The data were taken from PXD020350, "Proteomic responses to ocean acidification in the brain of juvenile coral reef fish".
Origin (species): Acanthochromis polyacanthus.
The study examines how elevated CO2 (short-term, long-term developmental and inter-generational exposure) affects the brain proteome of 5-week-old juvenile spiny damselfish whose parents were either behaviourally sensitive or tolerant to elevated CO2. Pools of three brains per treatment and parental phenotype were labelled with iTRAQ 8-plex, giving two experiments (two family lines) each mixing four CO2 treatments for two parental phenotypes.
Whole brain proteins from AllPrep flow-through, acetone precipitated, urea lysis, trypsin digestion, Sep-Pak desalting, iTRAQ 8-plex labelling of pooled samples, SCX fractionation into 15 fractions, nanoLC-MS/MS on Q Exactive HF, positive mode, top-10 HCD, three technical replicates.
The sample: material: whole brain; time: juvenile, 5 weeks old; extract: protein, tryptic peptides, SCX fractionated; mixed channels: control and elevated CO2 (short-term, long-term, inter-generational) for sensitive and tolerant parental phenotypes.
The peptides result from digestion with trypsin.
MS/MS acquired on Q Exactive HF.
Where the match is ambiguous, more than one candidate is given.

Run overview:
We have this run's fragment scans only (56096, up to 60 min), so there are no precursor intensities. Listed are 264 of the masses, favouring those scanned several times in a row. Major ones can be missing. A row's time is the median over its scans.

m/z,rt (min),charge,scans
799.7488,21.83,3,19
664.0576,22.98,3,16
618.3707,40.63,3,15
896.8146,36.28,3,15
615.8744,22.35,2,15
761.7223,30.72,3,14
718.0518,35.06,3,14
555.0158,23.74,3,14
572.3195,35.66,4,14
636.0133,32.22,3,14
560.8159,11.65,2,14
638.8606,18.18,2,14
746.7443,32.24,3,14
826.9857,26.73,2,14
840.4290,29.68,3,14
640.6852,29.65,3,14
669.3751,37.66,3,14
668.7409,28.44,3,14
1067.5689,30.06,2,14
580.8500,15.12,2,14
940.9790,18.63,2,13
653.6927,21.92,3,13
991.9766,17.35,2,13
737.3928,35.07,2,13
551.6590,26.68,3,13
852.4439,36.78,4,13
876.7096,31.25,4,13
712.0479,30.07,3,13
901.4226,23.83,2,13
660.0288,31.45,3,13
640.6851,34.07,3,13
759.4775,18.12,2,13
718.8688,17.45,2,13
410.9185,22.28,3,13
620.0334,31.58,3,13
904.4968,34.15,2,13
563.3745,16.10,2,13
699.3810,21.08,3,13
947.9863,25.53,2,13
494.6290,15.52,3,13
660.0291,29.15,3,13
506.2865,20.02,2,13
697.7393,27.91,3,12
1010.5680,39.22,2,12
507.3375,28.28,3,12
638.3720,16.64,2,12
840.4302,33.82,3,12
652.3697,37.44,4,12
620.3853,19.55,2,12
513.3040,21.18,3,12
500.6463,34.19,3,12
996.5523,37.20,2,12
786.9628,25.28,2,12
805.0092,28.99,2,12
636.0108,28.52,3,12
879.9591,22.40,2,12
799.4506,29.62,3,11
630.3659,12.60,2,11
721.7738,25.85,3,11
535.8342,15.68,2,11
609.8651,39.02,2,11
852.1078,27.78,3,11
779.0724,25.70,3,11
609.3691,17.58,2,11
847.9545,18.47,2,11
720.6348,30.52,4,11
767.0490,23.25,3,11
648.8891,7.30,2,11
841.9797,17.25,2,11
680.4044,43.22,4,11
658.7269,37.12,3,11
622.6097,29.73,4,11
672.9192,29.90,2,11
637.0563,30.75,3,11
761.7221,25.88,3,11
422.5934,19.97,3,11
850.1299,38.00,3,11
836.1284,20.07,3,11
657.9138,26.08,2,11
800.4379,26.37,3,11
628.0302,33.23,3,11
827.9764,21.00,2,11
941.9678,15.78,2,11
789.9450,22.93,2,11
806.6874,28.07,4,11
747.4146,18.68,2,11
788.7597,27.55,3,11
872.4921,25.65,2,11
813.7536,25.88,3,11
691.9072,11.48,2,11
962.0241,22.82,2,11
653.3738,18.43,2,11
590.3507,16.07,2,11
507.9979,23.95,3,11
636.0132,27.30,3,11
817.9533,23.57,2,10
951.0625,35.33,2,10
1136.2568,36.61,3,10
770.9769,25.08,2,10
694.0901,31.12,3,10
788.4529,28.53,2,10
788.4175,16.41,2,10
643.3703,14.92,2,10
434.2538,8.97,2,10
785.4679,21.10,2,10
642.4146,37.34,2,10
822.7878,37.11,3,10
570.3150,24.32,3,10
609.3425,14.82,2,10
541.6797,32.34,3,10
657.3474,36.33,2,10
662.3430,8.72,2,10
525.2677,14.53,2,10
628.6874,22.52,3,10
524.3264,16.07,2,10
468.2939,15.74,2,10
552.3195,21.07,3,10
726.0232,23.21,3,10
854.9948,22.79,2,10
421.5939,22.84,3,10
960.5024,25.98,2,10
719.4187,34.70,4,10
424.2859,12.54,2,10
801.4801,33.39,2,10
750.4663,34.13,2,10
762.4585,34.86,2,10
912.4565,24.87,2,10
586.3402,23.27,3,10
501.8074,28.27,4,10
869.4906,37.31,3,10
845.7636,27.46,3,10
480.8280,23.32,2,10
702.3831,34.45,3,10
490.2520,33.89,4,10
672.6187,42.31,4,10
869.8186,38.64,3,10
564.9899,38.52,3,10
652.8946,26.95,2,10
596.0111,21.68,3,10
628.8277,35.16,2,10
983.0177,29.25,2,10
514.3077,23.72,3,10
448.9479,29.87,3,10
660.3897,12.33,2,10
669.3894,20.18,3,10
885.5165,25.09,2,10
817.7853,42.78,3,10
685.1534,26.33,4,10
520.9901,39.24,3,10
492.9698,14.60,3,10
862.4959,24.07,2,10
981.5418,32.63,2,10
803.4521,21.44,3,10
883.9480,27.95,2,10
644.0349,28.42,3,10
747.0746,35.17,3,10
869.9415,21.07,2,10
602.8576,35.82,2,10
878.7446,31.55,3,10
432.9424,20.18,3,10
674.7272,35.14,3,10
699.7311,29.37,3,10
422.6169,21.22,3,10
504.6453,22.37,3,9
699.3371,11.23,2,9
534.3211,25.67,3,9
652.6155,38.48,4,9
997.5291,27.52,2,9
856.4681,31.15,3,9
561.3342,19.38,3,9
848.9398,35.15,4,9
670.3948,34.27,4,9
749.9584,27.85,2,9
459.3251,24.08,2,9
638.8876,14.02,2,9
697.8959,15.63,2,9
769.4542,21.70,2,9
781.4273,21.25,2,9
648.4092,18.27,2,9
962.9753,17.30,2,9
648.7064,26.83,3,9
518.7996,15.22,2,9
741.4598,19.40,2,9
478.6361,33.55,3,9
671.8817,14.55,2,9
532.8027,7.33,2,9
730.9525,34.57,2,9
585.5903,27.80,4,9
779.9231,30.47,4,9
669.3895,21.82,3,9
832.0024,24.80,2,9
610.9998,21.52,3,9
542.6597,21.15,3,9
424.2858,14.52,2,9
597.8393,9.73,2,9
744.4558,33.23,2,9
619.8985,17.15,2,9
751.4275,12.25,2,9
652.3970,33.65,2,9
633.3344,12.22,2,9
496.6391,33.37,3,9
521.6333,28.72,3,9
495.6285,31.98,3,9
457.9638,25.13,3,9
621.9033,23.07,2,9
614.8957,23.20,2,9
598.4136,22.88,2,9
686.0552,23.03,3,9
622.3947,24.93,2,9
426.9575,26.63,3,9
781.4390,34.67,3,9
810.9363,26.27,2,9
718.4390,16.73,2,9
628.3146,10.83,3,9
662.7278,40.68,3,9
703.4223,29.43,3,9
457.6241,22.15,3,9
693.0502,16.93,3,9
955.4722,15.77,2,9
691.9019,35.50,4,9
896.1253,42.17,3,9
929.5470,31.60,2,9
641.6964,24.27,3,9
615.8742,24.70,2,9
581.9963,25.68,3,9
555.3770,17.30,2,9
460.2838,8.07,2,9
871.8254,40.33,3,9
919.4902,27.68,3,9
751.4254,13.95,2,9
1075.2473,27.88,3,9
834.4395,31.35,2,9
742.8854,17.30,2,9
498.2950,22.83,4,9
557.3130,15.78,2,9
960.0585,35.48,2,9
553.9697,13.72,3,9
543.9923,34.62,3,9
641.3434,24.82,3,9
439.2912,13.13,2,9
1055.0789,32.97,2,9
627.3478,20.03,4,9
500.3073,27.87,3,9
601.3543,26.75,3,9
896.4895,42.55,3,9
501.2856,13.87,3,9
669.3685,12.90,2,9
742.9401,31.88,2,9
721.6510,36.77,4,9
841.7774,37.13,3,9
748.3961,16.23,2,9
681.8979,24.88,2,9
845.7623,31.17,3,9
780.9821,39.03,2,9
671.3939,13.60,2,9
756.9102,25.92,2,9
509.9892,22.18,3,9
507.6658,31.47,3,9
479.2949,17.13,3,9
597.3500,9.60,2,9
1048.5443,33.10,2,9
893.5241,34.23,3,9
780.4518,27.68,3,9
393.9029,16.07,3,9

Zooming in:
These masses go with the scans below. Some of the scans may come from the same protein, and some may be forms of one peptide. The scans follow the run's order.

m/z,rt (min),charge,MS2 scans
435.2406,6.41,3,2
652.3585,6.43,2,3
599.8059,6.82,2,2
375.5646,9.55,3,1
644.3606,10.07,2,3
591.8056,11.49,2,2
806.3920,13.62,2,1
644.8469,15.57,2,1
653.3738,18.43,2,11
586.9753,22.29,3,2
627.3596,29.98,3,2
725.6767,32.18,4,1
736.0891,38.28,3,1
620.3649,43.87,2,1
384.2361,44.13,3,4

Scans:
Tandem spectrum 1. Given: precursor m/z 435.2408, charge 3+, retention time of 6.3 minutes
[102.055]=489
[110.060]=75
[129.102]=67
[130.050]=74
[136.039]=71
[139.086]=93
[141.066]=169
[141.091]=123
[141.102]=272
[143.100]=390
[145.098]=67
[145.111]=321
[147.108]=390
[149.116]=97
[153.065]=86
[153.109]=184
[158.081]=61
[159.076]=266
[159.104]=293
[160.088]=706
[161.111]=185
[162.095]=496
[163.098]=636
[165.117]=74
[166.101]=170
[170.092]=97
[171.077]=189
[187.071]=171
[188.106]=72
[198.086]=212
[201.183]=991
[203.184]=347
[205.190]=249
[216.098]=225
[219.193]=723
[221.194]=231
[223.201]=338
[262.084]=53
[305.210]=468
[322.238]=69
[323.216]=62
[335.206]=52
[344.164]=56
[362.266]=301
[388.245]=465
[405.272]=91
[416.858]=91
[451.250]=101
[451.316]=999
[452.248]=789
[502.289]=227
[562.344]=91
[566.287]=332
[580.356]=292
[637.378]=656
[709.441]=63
Candidates:
  (itraq8)-M(ox)SAGGEK(itraq8) (95%)
Protein: Crystallin, beta B1, like 2 (A0A3Q1EI29)
Fragment assignments: 102.055 -> E immonium; 305.210 -> cleaved tag; 451.316 -> y1+; 452.248 -> b1+; 562.344 -> y2-H2O+; 580.356 -> y2+; 637.378 -> y3+

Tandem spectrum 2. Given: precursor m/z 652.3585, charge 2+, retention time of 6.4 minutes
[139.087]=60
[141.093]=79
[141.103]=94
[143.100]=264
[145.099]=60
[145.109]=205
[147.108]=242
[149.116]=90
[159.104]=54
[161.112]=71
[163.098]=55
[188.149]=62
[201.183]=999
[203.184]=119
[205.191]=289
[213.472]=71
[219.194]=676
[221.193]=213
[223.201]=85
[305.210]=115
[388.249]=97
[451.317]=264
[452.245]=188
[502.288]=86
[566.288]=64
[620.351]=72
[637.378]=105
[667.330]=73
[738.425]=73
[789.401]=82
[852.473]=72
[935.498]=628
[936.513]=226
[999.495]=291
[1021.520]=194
Same neutral mass as scan 1, at another charge and at about the same time. Recurring here: scan 1's b1+, y1+ and y3+.
Candidates:
  (itraq8)-M(ox)SAGGEK(itraq8) (90%)
Protein: Crystallin, beta B1, like 2 (A0A3Q1EI29)
Fragment assignments: 305.210 -> cleaved tag; 451.317 -> y1+; 452.245 -> b1+; 620.351 -> y3-NH3+; 637.378 -> y3+; 667.330 -> b4+; 789.401 -> b6-CH4SO+; 852.473 -> y6+

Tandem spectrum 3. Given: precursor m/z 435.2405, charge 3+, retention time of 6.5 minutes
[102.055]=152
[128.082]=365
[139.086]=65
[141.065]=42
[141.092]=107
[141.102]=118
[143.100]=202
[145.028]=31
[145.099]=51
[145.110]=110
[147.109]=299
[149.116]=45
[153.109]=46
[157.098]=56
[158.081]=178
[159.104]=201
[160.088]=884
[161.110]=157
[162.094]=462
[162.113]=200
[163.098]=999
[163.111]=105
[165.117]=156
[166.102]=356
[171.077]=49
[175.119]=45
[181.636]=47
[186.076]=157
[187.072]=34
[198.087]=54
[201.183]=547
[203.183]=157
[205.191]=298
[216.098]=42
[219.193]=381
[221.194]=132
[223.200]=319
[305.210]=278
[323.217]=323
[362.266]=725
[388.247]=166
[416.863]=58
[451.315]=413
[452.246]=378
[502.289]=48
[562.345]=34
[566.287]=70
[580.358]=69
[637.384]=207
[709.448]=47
Same precursor as scan 1 and at about the same time. The peaks in common include scan 1's b1+, y1+, y2+ and y3+.
Candidates:
  (itraq8)-M(ox)SAGGEK(itraq8) (90%)
Protein: Crystallin, beta B1, like 2 (A0A3Q1EI29)
Fragment assignments: 102.055 -> E immonium; 305.210 -> cleaved tag; 451.315 -> y1+; 452.246 -> b1+; 562.345 -> y2-H2O+; 580.358 -> y2+; 637.384 -> y3+

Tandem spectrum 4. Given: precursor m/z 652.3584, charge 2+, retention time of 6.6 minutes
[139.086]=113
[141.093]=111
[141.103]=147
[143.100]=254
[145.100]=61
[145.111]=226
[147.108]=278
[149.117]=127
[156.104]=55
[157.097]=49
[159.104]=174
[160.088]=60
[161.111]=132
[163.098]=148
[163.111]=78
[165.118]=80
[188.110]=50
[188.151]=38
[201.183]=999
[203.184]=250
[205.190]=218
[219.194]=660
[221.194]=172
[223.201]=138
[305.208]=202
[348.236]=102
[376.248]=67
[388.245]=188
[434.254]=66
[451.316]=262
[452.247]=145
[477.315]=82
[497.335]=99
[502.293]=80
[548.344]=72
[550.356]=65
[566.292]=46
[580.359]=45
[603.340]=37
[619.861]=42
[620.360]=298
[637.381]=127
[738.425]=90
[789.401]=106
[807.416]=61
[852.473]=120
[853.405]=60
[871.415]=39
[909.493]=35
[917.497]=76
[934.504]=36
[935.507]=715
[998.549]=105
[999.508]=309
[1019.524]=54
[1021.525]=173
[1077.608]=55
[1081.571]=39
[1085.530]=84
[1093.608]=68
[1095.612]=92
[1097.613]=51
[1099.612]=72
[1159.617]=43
Same precursor as scan 2 and at about the same time. The peaks in common include that scan's b1+, y1+, y3+ and y6+.
Candidates:
  (itraq8)-M(ox)SAGGEK(itraq8) (90%)
Protein: Crystallin, beta B1, like 2 (A0A3Q1EI29)
Fragment assignments: 451.316 -> y1+; 452.247 -> b1+; 580.359 -> y2+; 603.340 -> b4-CH4SO+; 620.360 -> y3-NH3+; 637.381 -> y3+; 789.401 -> b6-CH4SO+; 852.473 -> y6+; 853.405 -> b6+

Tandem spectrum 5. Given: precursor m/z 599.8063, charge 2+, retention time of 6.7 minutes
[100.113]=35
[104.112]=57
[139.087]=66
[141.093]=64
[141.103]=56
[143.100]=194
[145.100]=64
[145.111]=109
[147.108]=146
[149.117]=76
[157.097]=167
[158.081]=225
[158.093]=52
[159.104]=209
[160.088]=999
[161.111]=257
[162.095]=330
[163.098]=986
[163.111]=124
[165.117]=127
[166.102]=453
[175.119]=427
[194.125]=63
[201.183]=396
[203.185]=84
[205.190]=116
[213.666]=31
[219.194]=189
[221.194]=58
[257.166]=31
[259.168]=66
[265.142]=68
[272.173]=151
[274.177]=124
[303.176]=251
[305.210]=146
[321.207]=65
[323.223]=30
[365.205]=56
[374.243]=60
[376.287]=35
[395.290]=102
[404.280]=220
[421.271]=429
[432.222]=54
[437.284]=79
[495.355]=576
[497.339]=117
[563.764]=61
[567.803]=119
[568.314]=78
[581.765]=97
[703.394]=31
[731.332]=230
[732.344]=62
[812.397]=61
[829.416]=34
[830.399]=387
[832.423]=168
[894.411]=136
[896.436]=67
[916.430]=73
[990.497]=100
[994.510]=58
Candidates:
  (itraq8)-VSM(ox)EEQR (90%)
Protein: 26S proteasome non-ATPase regulatory subunit 4 (A0A3Q1GUN7)
Fragment assignments: 158.093 -> y1-NH3+; 175.119 -> y1+; 303.176 -> y2+; 376.287 -> a1+; 404.280 -> b1+; 432.222 -> y3+; 567.803 -> p-CH4SO++; 703.394 -> b4-CH4SO+; 731.332 -> y6-CH4SO+; 896.436 -> b5+

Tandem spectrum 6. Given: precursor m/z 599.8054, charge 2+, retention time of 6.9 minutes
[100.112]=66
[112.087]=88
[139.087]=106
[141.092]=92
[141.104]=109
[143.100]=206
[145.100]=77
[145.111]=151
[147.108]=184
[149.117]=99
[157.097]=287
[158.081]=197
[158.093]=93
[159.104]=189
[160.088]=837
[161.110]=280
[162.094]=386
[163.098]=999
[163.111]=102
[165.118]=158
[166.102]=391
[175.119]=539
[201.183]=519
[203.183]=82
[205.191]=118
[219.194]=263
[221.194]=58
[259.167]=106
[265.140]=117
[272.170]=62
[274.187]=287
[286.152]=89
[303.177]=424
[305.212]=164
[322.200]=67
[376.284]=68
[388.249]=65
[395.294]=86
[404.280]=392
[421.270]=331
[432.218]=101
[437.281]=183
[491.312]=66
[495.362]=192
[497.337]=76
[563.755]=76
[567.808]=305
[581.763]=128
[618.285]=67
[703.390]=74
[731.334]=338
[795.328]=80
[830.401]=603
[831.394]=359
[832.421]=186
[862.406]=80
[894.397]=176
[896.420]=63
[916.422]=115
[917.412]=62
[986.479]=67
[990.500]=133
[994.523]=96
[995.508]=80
The same precursor as scan 5 and at about the same time. Recurring here: scan 5's b1+, y1+, y2+ and y3+.
Candidates:
  (itraq8)-VSM(ox)EEQR (99%)
Protein: 26S proteasome non-ATPase regulatory subunit 4 (A0A3Q1GUN7)
Fragment assignments: 112.087 -> R-NH3 immonium; 158.093 -> y1-NH3+; 175.119 -> y1+; 286.152 -> y2-NH3+; 303.177 -> y2+; 305.212 -> cleaved tag; 376.284 -> a1+; 404.280 -> b1+; 432.218 -> y3+; 491.312 -> b2+; 567.808 -> p-CH4SO++; 703.390 -> b4-CH4SO+; 731.334 -> y6-CH4SO+; 795.328 -> y6+

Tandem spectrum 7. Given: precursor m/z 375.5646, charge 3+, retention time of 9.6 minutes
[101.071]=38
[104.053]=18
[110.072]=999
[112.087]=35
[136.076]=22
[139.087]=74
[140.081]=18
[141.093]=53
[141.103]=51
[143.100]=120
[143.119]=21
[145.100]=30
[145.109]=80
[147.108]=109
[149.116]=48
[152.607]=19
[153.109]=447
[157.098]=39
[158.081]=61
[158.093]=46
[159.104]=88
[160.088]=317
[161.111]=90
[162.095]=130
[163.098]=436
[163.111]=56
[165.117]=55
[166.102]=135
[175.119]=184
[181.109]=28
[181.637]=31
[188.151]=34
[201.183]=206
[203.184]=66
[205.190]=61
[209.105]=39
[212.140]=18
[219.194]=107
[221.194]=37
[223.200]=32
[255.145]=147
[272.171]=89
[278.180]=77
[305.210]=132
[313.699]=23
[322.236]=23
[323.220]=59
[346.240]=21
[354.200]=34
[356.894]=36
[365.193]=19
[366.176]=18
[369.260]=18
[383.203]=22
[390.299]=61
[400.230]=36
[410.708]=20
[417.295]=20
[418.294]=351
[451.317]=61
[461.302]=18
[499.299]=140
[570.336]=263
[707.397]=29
Candidates:
  (itraq8)-LHAVQPR (99%)
Protein: 26S proteasome non-ATPase regulatory subunit 4 (A0A3Q1GUN7)
Fragment assignments: 101.071 -> Q immonium; 110.072 -> H immonium; 112.087 -> R-NH3 immonium; 158.093 -> y1-NH3+; 175.119 -> y1+; 181.109 -> int(HA-CO); 209.105 -> int(HA); 255.145 -> y2-NH3+; 272.171 -> y2+; 278.180 -> b2++; 305.210 -> cleaved tag; 313.699 -> b3++; 354.200 -> y6++; 383.203 -> y3-NH3+; 390.299 -> a1+; 400.230 -> y3+; 418.294 -> b1+; 499.299 -> y4+; 570.336 -> y5+; 707.397 -> y6+

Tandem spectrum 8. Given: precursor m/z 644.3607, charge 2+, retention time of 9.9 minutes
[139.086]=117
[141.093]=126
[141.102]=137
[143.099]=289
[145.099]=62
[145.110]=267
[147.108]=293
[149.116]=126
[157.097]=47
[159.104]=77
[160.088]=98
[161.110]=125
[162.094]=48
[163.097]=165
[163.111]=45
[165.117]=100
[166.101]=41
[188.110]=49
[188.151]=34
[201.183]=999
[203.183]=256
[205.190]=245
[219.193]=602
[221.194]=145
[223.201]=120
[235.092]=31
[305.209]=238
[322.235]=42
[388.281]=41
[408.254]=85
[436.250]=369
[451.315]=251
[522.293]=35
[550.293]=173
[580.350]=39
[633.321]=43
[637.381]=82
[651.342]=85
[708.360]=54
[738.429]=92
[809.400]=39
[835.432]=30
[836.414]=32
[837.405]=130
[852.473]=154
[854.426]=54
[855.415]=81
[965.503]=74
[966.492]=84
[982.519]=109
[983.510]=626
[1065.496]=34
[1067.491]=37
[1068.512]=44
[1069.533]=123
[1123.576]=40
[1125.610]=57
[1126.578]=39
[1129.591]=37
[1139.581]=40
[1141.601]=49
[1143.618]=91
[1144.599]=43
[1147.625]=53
Relative to scan 3, the neutral mass is about 15.99 Da lighter. Shared peaks include scan 3's y1+, y2+ and y3+. Moved by the same mass: that scan's b1+ to 436.250.
Candidates:
  (itraq8)-MSAGGEK(itraq8) (95%)
Protein: Crystallin, beta B1, like 2 (A0A3Q1EI29)
Fragment assignments: 305.209 -> cleaved tag; 408.254 -> a1+; 436.250 -> b1+; 451.315 -> y1+; 580.350 -> y2+; 633.321 -> b4-H2O+; 637.381 -> y3+; 651.342 -> b4+; 708.360 -> b5+; 835.432 -> y6-NH3+; 837.405 -> b6+; 852.473 -> y6+

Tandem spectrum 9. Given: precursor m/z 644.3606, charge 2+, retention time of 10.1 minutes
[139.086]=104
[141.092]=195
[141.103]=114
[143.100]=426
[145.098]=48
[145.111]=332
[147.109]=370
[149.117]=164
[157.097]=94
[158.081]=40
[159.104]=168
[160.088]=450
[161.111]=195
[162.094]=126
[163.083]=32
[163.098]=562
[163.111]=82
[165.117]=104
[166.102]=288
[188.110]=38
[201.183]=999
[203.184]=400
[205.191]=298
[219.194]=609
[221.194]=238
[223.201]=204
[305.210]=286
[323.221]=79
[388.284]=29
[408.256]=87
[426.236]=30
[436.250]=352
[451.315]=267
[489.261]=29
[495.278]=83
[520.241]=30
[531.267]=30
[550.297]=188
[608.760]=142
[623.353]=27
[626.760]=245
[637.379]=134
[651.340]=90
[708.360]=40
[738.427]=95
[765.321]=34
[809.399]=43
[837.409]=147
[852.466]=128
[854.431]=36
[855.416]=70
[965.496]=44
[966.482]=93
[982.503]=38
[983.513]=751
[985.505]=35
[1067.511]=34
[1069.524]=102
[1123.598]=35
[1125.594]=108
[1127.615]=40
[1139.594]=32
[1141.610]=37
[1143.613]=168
Same precursor as scan 8 and at about the same time. The peaks in common include scan 8's b1+, b4+, b5+, b6+, y1+, y3+ and y6+.
Candidates:
  (itraq8)-MSAGGEK(itraq8) (90%)
Protein: Crystallin, beta B1, like 2 (A0A3Q1EI29)
Fragment assignments: 305.210 -> cleaved tag; 408.256 -> a1+; 436.250 -> b1+; 451.315 -> y1+; 637.379 -> y3+; 651.340 -> b4+; 708.360 -> b5+; 837.409 -> b6+; 852.466 -> y6+

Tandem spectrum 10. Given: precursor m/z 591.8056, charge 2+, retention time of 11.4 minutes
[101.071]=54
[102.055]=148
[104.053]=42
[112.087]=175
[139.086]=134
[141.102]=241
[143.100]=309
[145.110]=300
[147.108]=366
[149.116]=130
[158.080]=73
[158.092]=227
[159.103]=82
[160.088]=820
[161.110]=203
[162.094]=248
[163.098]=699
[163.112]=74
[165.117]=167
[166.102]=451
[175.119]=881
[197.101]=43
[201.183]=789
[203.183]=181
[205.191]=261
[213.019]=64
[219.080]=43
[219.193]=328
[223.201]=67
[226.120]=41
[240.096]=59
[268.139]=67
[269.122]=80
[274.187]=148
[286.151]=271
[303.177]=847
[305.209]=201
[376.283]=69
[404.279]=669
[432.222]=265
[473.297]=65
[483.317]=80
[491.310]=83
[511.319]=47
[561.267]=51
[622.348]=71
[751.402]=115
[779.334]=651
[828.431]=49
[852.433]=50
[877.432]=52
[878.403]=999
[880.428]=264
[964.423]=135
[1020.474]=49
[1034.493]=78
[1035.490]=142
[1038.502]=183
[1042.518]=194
Compared with scan 6, this peptide measures about 16.00 Da lighter. Shared peaks include scan 6's b1+, b2+, y1+, y2+ and y3+. Moved by the same mass: that scan's y6+ to 779.334.
Candidates:
  (itraq8)-VSMEEQR (99%)
Protein: 26S proteasome non-ATPase regulatory subunit 4 (A0A3Q1GUN7)
Fragment assignments: 101.071 -> Q immonium; 102.055 -> E immonium; 104.053 -> M immonium; 112.087 -> R-NH3 immonium; 158.092 -> y1-NH3+; 175.119 -> y1+; 286.151 -> y2-NH3+; 303.177 -> y2+; 305.209 -> cleaved tag; 376.283 -> a1+; 404.279 -> b1+; 432.222 -> y3+; 473.297 -> b2-H2O+; 491.310 -> b2+; 561.267 -> y4+; 622.348 -> b3+; 751.402 -> b4+; 779.334 -> y6+; 880.428 -> b5+

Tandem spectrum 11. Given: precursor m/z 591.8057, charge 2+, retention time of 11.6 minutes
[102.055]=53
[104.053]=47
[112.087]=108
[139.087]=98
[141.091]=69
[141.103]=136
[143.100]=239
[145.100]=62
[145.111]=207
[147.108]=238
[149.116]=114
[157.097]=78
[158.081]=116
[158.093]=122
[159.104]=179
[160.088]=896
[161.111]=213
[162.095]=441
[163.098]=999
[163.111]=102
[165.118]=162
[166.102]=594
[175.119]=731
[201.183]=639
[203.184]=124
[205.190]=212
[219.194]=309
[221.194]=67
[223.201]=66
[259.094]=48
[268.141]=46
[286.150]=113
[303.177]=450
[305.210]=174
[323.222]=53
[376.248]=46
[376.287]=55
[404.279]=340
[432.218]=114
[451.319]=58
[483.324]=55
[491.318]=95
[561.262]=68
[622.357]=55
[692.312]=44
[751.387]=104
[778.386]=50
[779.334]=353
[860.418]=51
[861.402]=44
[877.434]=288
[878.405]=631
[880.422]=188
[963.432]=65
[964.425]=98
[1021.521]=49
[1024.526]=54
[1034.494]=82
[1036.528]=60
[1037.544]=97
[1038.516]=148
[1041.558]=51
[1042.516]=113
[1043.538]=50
The same precursor as scan 10 and at about the same time. Recurring here: that scan's b3+, b4+, b5+, y1+, y2+, y3+, y4+ and y6+.
Candidates:
  (itraq8)-VSMEEQR (99%)
Protein: 26S proteasome non-ATPase regulatory subunit 4 (A0A3Q1GUN7)
Fragment assignments: 102.055 -> E immonium; 104.053 -> M immonium; 112.087 -> R-NH3 immonium; 158.093 -> y1-NH3+; 175.119 -> y1+; 286.150 -> y2-NH3+; 303.177 -> y2+; 305.210 -> cleaved tag; 376.287 -> a1+; 404.279 -> b1+; 432.218 -> y3+; 491.318 -> b2+; 561.262 -> y4+; 622.357 -> b3+; 692.312 -> y5+; 751.387 -> b4+; 779.334 -> y6+; 880.422 -> b5+

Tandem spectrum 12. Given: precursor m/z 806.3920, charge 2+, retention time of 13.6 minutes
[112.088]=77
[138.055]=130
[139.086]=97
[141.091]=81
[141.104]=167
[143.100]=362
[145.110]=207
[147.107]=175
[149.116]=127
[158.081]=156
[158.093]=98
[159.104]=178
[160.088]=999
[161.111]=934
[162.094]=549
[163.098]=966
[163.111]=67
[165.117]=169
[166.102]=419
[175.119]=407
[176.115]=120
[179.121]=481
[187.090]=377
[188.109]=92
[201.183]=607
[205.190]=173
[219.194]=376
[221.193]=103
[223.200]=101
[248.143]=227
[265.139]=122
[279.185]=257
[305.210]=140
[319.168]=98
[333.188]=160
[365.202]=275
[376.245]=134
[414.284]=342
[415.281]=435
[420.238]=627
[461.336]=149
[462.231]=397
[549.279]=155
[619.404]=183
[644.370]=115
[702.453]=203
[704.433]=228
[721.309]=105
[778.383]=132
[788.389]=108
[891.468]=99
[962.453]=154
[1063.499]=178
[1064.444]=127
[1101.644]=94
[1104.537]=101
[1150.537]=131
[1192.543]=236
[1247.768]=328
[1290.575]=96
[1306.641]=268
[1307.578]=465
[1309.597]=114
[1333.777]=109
Candidates:
  (itraq8)-DETGALSGDEASR (99%)
Protein: Connector enhancer of kinase suppressor of Ras 2a (A0A3Q1F3Y3)
Fragment assignments: 112.088 -> R-NH3 immonium; 158.093 -> y1-NH3+; 175.119 -> y1+; 305.210 -> cleaved tag; 333.188 -> y3+; 420.238 -> b1+; 462.231 -> y4+; 549.279 -> b2+; 721.309 -> y7+; 778.383 -> b5+; 891.468 -> b6+; 962.453 -> y10+; 1063.499 -> y11+; 1150.537 -> b9+; 1192.543 -> y12+

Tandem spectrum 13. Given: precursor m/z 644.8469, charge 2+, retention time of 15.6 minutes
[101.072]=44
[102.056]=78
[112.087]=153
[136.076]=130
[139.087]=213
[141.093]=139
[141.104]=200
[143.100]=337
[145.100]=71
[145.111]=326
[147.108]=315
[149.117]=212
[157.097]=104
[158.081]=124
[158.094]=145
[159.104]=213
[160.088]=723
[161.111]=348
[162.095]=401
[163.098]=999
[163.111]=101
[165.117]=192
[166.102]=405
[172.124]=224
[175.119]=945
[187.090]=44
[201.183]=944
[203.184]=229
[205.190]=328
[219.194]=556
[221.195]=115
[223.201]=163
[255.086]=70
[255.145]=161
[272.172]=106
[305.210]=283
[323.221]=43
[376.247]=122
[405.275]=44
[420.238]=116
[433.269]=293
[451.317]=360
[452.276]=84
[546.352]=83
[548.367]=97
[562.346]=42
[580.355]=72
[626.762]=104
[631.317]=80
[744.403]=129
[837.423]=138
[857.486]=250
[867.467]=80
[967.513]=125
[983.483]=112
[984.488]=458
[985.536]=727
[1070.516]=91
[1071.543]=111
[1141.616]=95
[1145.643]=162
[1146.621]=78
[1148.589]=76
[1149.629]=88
Candidates: not identified

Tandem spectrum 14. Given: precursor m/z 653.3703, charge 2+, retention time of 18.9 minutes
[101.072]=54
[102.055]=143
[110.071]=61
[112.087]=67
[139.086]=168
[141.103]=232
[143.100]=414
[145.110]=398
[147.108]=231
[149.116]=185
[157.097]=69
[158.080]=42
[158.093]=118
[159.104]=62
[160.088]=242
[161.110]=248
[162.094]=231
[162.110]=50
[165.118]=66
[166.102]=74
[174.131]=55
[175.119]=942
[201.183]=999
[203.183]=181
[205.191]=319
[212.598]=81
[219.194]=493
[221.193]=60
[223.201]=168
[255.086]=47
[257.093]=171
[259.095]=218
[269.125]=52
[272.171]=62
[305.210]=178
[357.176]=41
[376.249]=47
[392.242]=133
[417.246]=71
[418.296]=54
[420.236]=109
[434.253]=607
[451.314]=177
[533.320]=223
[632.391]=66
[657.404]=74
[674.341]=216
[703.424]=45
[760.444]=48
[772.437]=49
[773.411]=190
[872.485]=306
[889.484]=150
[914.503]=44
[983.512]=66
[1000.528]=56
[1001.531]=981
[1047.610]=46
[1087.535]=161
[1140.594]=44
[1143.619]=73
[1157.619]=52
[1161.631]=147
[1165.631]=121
Candidates:
  (itraq8)-EVVGAELER (99%)
Protein: Xaa-Pro aminopeptidase 1 (A0A3Q1EYW0)
Fragment assignments: 102.055 -> E immonium; 112.087 -> R-NH3 immonium; 158.093 -> y1-NH3+; 175.119 -> y1+; 305.210 -> cleaved tag; 357.176 -> int(VGAE); 417.246 -> y3+; 434.253 -> b1+; 533.320 -> b2+; 632.391 -> b3+; 674.341 -> y6+; 760.444 -> b5+; 773.411 -> y7+; 872.485 -> y8+; 889.484 -> b6+

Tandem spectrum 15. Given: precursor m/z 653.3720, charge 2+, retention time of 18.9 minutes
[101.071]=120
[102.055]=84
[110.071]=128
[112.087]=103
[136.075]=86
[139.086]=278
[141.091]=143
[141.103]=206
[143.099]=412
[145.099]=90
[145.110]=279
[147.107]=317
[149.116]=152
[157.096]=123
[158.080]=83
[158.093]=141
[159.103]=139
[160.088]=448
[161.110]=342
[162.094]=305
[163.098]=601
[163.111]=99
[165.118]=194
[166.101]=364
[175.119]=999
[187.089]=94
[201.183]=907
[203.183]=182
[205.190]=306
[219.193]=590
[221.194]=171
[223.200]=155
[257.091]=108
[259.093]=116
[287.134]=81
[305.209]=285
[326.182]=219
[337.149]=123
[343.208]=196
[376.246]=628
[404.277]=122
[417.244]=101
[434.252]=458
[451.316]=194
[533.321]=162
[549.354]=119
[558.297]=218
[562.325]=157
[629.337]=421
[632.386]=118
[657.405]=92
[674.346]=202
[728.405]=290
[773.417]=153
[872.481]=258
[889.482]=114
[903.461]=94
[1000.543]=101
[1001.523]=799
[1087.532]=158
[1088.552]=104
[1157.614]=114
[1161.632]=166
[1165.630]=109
The same precursor as scan 14 and at about the same time. The peaks in common include that scan's b2+, b3+, b6+, y1+, y3+, y6+, y7+ and y8+.
Candidates:
  (itraq8)-EVVGAELER (99%)
Protein: Xaa-Pro aminopeptidase 1 (A0A3Q1EYW0)
Fragment assignments: 102.055 -> E immonium; 112.087 -> R-NH3 immonium; 158.093 -> y1-NH3+; 175.119 -> y1+; 287.134 -> y2-NH3+; 305.209 -> cleaved tag; 417.244 -> y3+; 434.252 -> b1+; 533.321 -> b2+; 632.386 -> b3+; 674.346 -> y6+; 773.417 -> y7+; 872.481 -> y8+; 889.482 -> b6+

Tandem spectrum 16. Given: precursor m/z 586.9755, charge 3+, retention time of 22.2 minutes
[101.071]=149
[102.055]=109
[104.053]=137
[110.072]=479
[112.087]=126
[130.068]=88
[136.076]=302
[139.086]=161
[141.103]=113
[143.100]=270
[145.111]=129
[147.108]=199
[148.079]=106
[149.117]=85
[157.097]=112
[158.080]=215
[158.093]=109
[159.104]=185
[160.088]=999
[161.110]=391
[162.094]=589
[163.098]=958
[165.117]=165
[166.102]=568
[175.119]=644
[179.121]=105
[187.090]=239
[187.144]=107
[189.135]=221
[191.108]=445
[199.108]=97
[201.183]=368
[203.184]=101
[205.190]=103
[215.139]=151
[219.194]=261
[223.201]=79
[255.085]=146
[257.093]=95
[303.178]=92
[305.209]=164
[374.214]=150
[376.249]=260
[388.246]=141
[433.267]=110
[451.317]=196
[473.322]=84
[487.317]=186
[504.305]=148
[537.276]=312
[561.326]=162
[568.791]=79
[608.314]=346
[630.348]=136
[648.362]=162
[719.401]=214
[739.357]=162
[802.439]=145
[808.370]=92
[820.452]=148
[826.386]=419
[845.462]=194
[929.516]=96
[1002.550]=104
Candidates: no confident match

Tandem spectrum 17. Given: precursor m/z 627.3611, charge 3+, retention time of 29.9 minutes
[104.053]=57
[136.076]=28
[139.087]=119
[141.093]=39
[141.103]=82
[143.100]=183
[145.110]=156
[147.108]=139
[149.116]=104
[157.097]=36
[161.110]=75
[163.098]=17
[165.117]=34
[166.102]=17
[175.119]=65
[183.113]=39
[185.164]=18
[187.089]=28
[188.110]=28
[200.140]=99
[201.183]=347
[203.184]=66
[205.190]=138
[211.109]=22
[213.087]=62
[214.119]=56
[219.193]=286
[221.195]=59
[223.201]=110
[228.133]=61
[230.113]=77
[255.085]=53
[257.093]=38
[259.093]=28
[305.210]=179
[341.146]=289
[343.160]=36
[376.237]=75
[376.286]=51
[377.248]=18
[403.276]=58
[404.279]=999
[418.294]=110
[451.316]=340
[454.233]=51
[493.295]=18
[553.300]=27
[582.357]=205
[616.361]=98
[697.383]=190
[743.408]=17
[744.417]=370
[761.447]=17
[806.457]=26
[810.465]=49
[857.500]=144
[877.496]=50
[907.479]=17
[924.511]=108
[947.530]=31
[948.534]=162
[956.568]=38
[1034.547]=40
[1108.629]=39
Candidates:
  (itraq8)-VPDQLVNLDMK(itraq8) (99%)
Protein: Transmembrane p24 trafficking protein 10 (A0A3Q1GMF6)
Fragment assignments: 104.053 -> M immonium; 200.140 -> int(NL-CO); 213.087 -> int(PD); 214.119 -> int(VN); 228.133 -> int(NL); 305.210 -> cleaved tag; 341.146 -> int(PDQ); 343.160 -> int(NLD); 376.286 -> a1+; 404.279 -> b1+; 451.316 -> y1+; 553.300 -> int(PDQLV); 582.357 -> y2+; 616.361 -> b3+; 697.383 -> y3+; 744.417 -> b4+; 810.465 -> y4+; 857.500 -> b5+; 907.479 -> y5-NH3+; 924.511 -> y5+; 956.568 -> b6+

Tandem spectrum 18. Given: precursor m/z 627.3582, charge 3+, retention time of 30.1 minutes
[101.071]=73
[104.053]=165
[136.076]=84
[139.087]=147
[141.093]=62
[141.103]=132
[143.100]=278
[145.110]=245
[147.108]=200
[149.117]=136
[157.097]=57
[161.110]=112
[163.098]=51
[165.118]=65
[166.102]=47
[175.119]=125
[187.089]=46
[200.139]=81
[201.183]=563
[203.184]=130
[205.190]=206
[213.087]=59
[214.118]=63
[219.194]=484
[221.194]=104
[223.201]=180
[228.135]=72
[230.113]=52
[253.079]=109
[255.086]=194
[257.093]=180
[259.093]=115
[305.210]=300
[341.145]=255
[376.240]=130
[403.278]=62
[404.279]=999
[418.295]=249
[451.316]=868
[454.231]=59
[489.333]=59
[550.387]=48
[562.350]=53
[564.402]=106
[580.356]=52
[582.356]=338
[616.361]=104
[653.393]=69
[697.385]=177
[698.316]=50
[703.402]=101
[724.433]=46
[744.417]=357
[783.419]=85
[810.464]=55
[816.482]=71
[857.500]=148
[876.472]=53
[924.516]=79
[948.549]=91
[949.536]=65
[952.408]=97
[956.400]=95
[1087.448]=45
The same precursor as scan 17 and at about the same time. Recurring here: that scan's b3+, b4+, b5+, y1+, y2+, y3+, y4+ and y5+.
Candidates:
  (itraq8)-VPDQLVNLDMK(itraq8) (90%)
Protein: Transmembrane p24 trafficking protein 10 (A0A3Q1GMF6)
Fragment assignments: 101.071 -> Q immonium; 104.053 -> M immonium; 305.210 -> cleaved tag; 341.145 -> int(PDQ); 404.279 -> b1+; 451.316 -> y1+; 454.231 -> int(PDQL); 582.356 -> y2+; 616.361 -> b3+; 697.385 -> y3+; 744.417 -> b4+; 810.464 -> y4+; 857.500 -> b5+; 924.516 -> y5+

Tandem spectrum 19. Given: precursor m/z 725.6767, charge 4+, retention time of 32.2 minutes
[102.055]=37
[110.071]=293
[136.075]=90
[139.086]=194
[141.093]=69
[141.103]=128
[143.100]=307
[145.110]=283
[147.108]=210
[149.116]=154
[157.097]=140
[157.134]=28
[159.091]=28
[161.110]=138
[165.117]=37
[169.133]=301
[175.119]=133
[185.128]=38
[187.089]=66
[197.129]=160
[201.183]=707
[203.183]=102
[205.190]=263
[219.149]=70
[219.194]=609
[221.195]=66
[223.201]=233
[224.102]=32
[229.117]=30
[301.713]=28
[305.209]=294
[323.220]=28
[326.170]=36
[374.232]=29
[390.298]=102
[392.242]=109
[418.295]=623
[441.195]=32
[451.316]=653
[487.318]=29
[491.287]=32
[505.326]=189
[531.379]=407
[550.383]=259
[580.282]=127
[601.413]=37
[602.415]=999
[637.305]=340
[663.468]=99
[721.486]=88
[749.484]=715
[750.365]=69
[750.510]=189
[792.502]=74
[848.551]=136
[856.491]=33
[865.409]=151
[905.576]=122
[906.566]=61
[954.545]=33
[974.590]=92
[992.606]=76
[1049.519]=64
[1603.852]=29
Candidates:
  (itraq8)-IIAFVGSPVEDNEK(itraq8)ELVK(itraq8) (99%)
Protein: 26S proteasome non-ATPase regulatory subunit 4 (A0A3Q1GUN7)
Fragment assignments: 102.055 -> E immonium; 305.209 -> cleaved tag; 326.170 -> int(PVE); 390.298 -> a1+; 418.295 -> b1+; 441.195 -> int(PVED); 451.316 -> y1+; 531.379 -> b2+; 550.383 -> y2+; 602.415 -> b3+; 663.468 -> y3+; 721.486 -> a4+; 749.484 -> b4+; 848.551 -> b5+; 856.491 -> y9++; 905.576 -> b6+; 954.545 -> y11++; 974.590 -> b7-H2O+; 992.606 -> b7+

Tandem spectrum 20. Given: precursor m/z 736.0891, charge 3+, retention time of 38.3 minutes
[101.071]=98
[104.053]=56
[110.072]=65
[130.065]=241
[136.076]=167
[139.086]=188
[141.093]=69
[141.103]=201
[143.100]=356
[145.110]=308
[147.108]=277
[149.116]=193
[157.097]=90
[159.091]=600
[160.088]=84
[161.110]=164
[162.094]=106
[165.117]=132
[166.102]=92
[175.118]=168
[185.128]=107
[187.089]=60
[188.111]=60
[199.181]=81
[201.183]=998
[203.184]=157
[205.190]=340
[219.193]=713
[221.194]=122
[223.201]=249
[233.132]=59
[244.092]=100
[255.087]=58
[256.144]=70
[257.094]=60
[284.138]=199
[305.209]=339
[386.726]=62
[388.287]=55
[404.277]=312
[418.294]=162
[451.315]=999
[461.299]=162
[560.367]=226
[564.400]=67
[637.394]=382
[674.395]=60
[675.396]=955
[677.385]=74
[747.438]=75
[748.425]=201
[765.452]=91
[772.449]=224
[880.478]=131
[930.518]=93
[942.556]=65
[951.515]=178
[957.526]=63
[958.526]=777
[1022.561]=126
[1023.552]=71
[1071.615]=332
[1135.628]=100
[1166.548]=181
Candidates:
  (itraq8)-VGVDPWIIAADQWK(itraq8) (99%)
Protein: Xaa-Pro aminopeptidase 1 (A0A3Q1EYW0)
Fragment assignments: 101.071 -> Q immonium; 157.097 -> int(GV); 159.091 -> W immonium; 185.128 -> int(IA); 244.092 -> int(DQ); 256.144 -> int(PW-CO); 284.138 -> int(PW); 305.209 -> cleaved tag; 404.277 -> b1+; 451.315 -> y1+; 461.299 -> b2+; 560.367 -> b3+; 637.394 -> y2+; 675.396 -> b4+; 747.438 -> y3-H2O+; 748.425 -> y3-NH3+; 765.452 -> y3+; 772.449 -> b5+; 880.478 -> y4+; 951.515 -> y5+; 958.526 -> b6+; 1022.561 -> y6+; 1071.615 -> b7+; 1135.628 -> y7+

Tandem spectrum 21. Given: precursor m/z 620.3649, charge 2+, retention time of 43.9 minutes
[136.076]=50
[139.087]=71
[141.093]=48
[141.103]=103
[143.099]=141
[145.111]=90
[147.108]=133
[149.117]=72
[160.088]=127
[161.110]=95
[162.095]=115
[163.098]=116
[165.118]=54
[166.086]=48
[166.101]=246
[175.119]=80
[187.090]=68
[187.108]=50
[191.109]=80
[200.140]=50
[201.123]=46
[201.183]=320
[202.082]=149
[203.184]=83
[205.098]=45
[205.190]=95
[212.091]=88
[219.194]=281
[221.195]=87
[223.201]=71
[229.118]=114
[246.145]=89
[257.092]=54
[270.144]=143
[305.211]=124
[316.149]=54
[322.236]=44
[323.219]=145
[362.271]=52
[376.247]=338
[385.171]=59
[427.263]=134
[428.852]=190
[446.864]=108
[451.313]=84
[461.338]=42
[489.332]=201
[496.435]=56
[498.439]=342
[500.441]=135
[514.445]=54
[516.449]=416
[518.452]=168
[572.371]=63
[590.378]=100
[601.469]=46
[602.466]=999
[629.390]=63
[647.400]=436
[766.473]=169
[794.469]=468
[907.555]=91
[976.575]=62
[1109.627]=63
Candidates:
  (itraq8)-ALTGFLSNL (99%)
Protein: Putative protein-lysine deacylase ABHD14B (A0A3Q1GU94)
Fragment assignments: 229.118 -> y2-NH3+; 246.145 -> y2+; 305.211 -> cleaved tag; 316.149 -> y3-NH3+; 376.247 -> b1+; 461.338 -> a2+; 489.332 -> b2+; 572.371 -> b3-H2O+; 590.378 -> b3+; 629.390 -> b4-H2O+; 647.400 -> b4+; 766.473 -> a5+; 794.469 -> b5+; 907.555 -> b6+; 976.575 -> b7-H2O+

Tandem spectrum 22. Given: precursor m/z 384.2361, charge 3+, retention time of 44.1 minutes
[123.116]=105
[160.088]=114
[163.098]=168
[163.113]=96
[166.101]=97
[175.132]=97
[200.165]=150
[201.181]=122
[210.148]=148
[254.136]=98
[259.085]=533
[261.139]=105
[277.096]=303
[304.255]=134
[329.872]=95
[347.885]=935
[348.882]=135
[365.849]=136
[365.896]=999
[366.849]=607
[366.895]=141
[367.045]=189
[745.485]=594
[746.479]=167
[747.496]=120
Candidates: no confident match

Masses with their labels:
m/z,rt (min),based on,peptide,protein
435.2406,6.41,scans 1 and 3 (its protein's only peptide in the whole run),(itraq8)-M(ox)SAGGEK(itraq8),"Crystallin, beta B1, like 2 (A0A3Q1EI29) (rests on one peptide)"
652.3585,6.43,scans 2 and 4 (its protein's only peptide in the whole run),(itraq8)-M(ox)SAGGEK(itraq8),"Crystallin, beta B1, like 2 (A0A3Q1EI29) (rests on one peptide)"
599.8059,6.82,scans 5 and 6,(itraq8)-VSM(ox)EEQR,26S proteasome non-ATPase regulatory subunit 4 (A0A3Q1GUN7)
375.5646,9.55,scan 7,(itraq8)-LHAVQPR,26S proteasome non-ATPase regulatory subunit 4 (A0A3Q1GUN7)
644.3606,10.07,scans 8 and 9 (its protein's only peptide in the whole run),(itraq8)-MSAGGEK(itraq8),"Crystallin, beta B1, like 2 (A0A3Q1EI29) (rests on one peptide)"
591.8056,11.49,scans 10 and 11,(itraq8)-VSMEEQR,26S proteasome non-ATPase regulatory subunit 4 (A0A3Q1GUN7)
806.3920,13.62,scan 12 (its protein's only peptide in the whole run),(itraq8)-DETGALSGDEASR,Connector enhancer of kinase suppressor of Ras 2a (A0A3Q1F3Y3) (rests on one peptide)
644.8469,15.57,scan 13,unknown,-
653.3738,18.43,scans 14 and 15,(itraq8)-EVVGAELER,Xaa-Pro aminopeptidase 1 (A0A3Q1EYW0)
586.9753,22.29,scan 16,unknown,-
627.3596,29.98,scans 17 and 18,(itraq8)-VPDQLVNLDMK(itraq8),Transmembrane p24 trafficking protein 10 (A0A3Q1GMF6)
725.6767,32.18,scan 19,(itraq8)-IIAFVGSPVEDNEK(itraq8)ELVK(itraq8),26S proteasome non-ATPase regulatory subunit 4 (A0A3Q1GUN7)
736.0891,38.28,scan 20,(itraq8)-VGVDPWIIAADQWK(itraq8),Xaa-Pro aminopeptidase 1 (A0A3Q1EYW0)
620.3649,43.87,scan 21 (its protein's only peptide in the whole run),(itraq8)-ALTGFLSNL,Putative protein-lysine deacylase ABHD14B (A0A3Q1GU94) (rests on one peptide)
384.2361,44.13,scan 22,unknown,-

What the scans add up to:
- Scans 5, 6, 7, 10, 11 and 19: 3 peptides of 26S proteasome non-ATPase regulatory subunit 4 (A0A3Q1GUN7). These scans cover residues 75-81, 109-126 and 222-228 of its 375 residues.
- Scans 14, 15 and 20: 2 peptides of Xaa-Pro aminopeptidase 1 (A0A3Q1EYW0). These scans cover residues 117-130 and 594-602 of its 620 residues.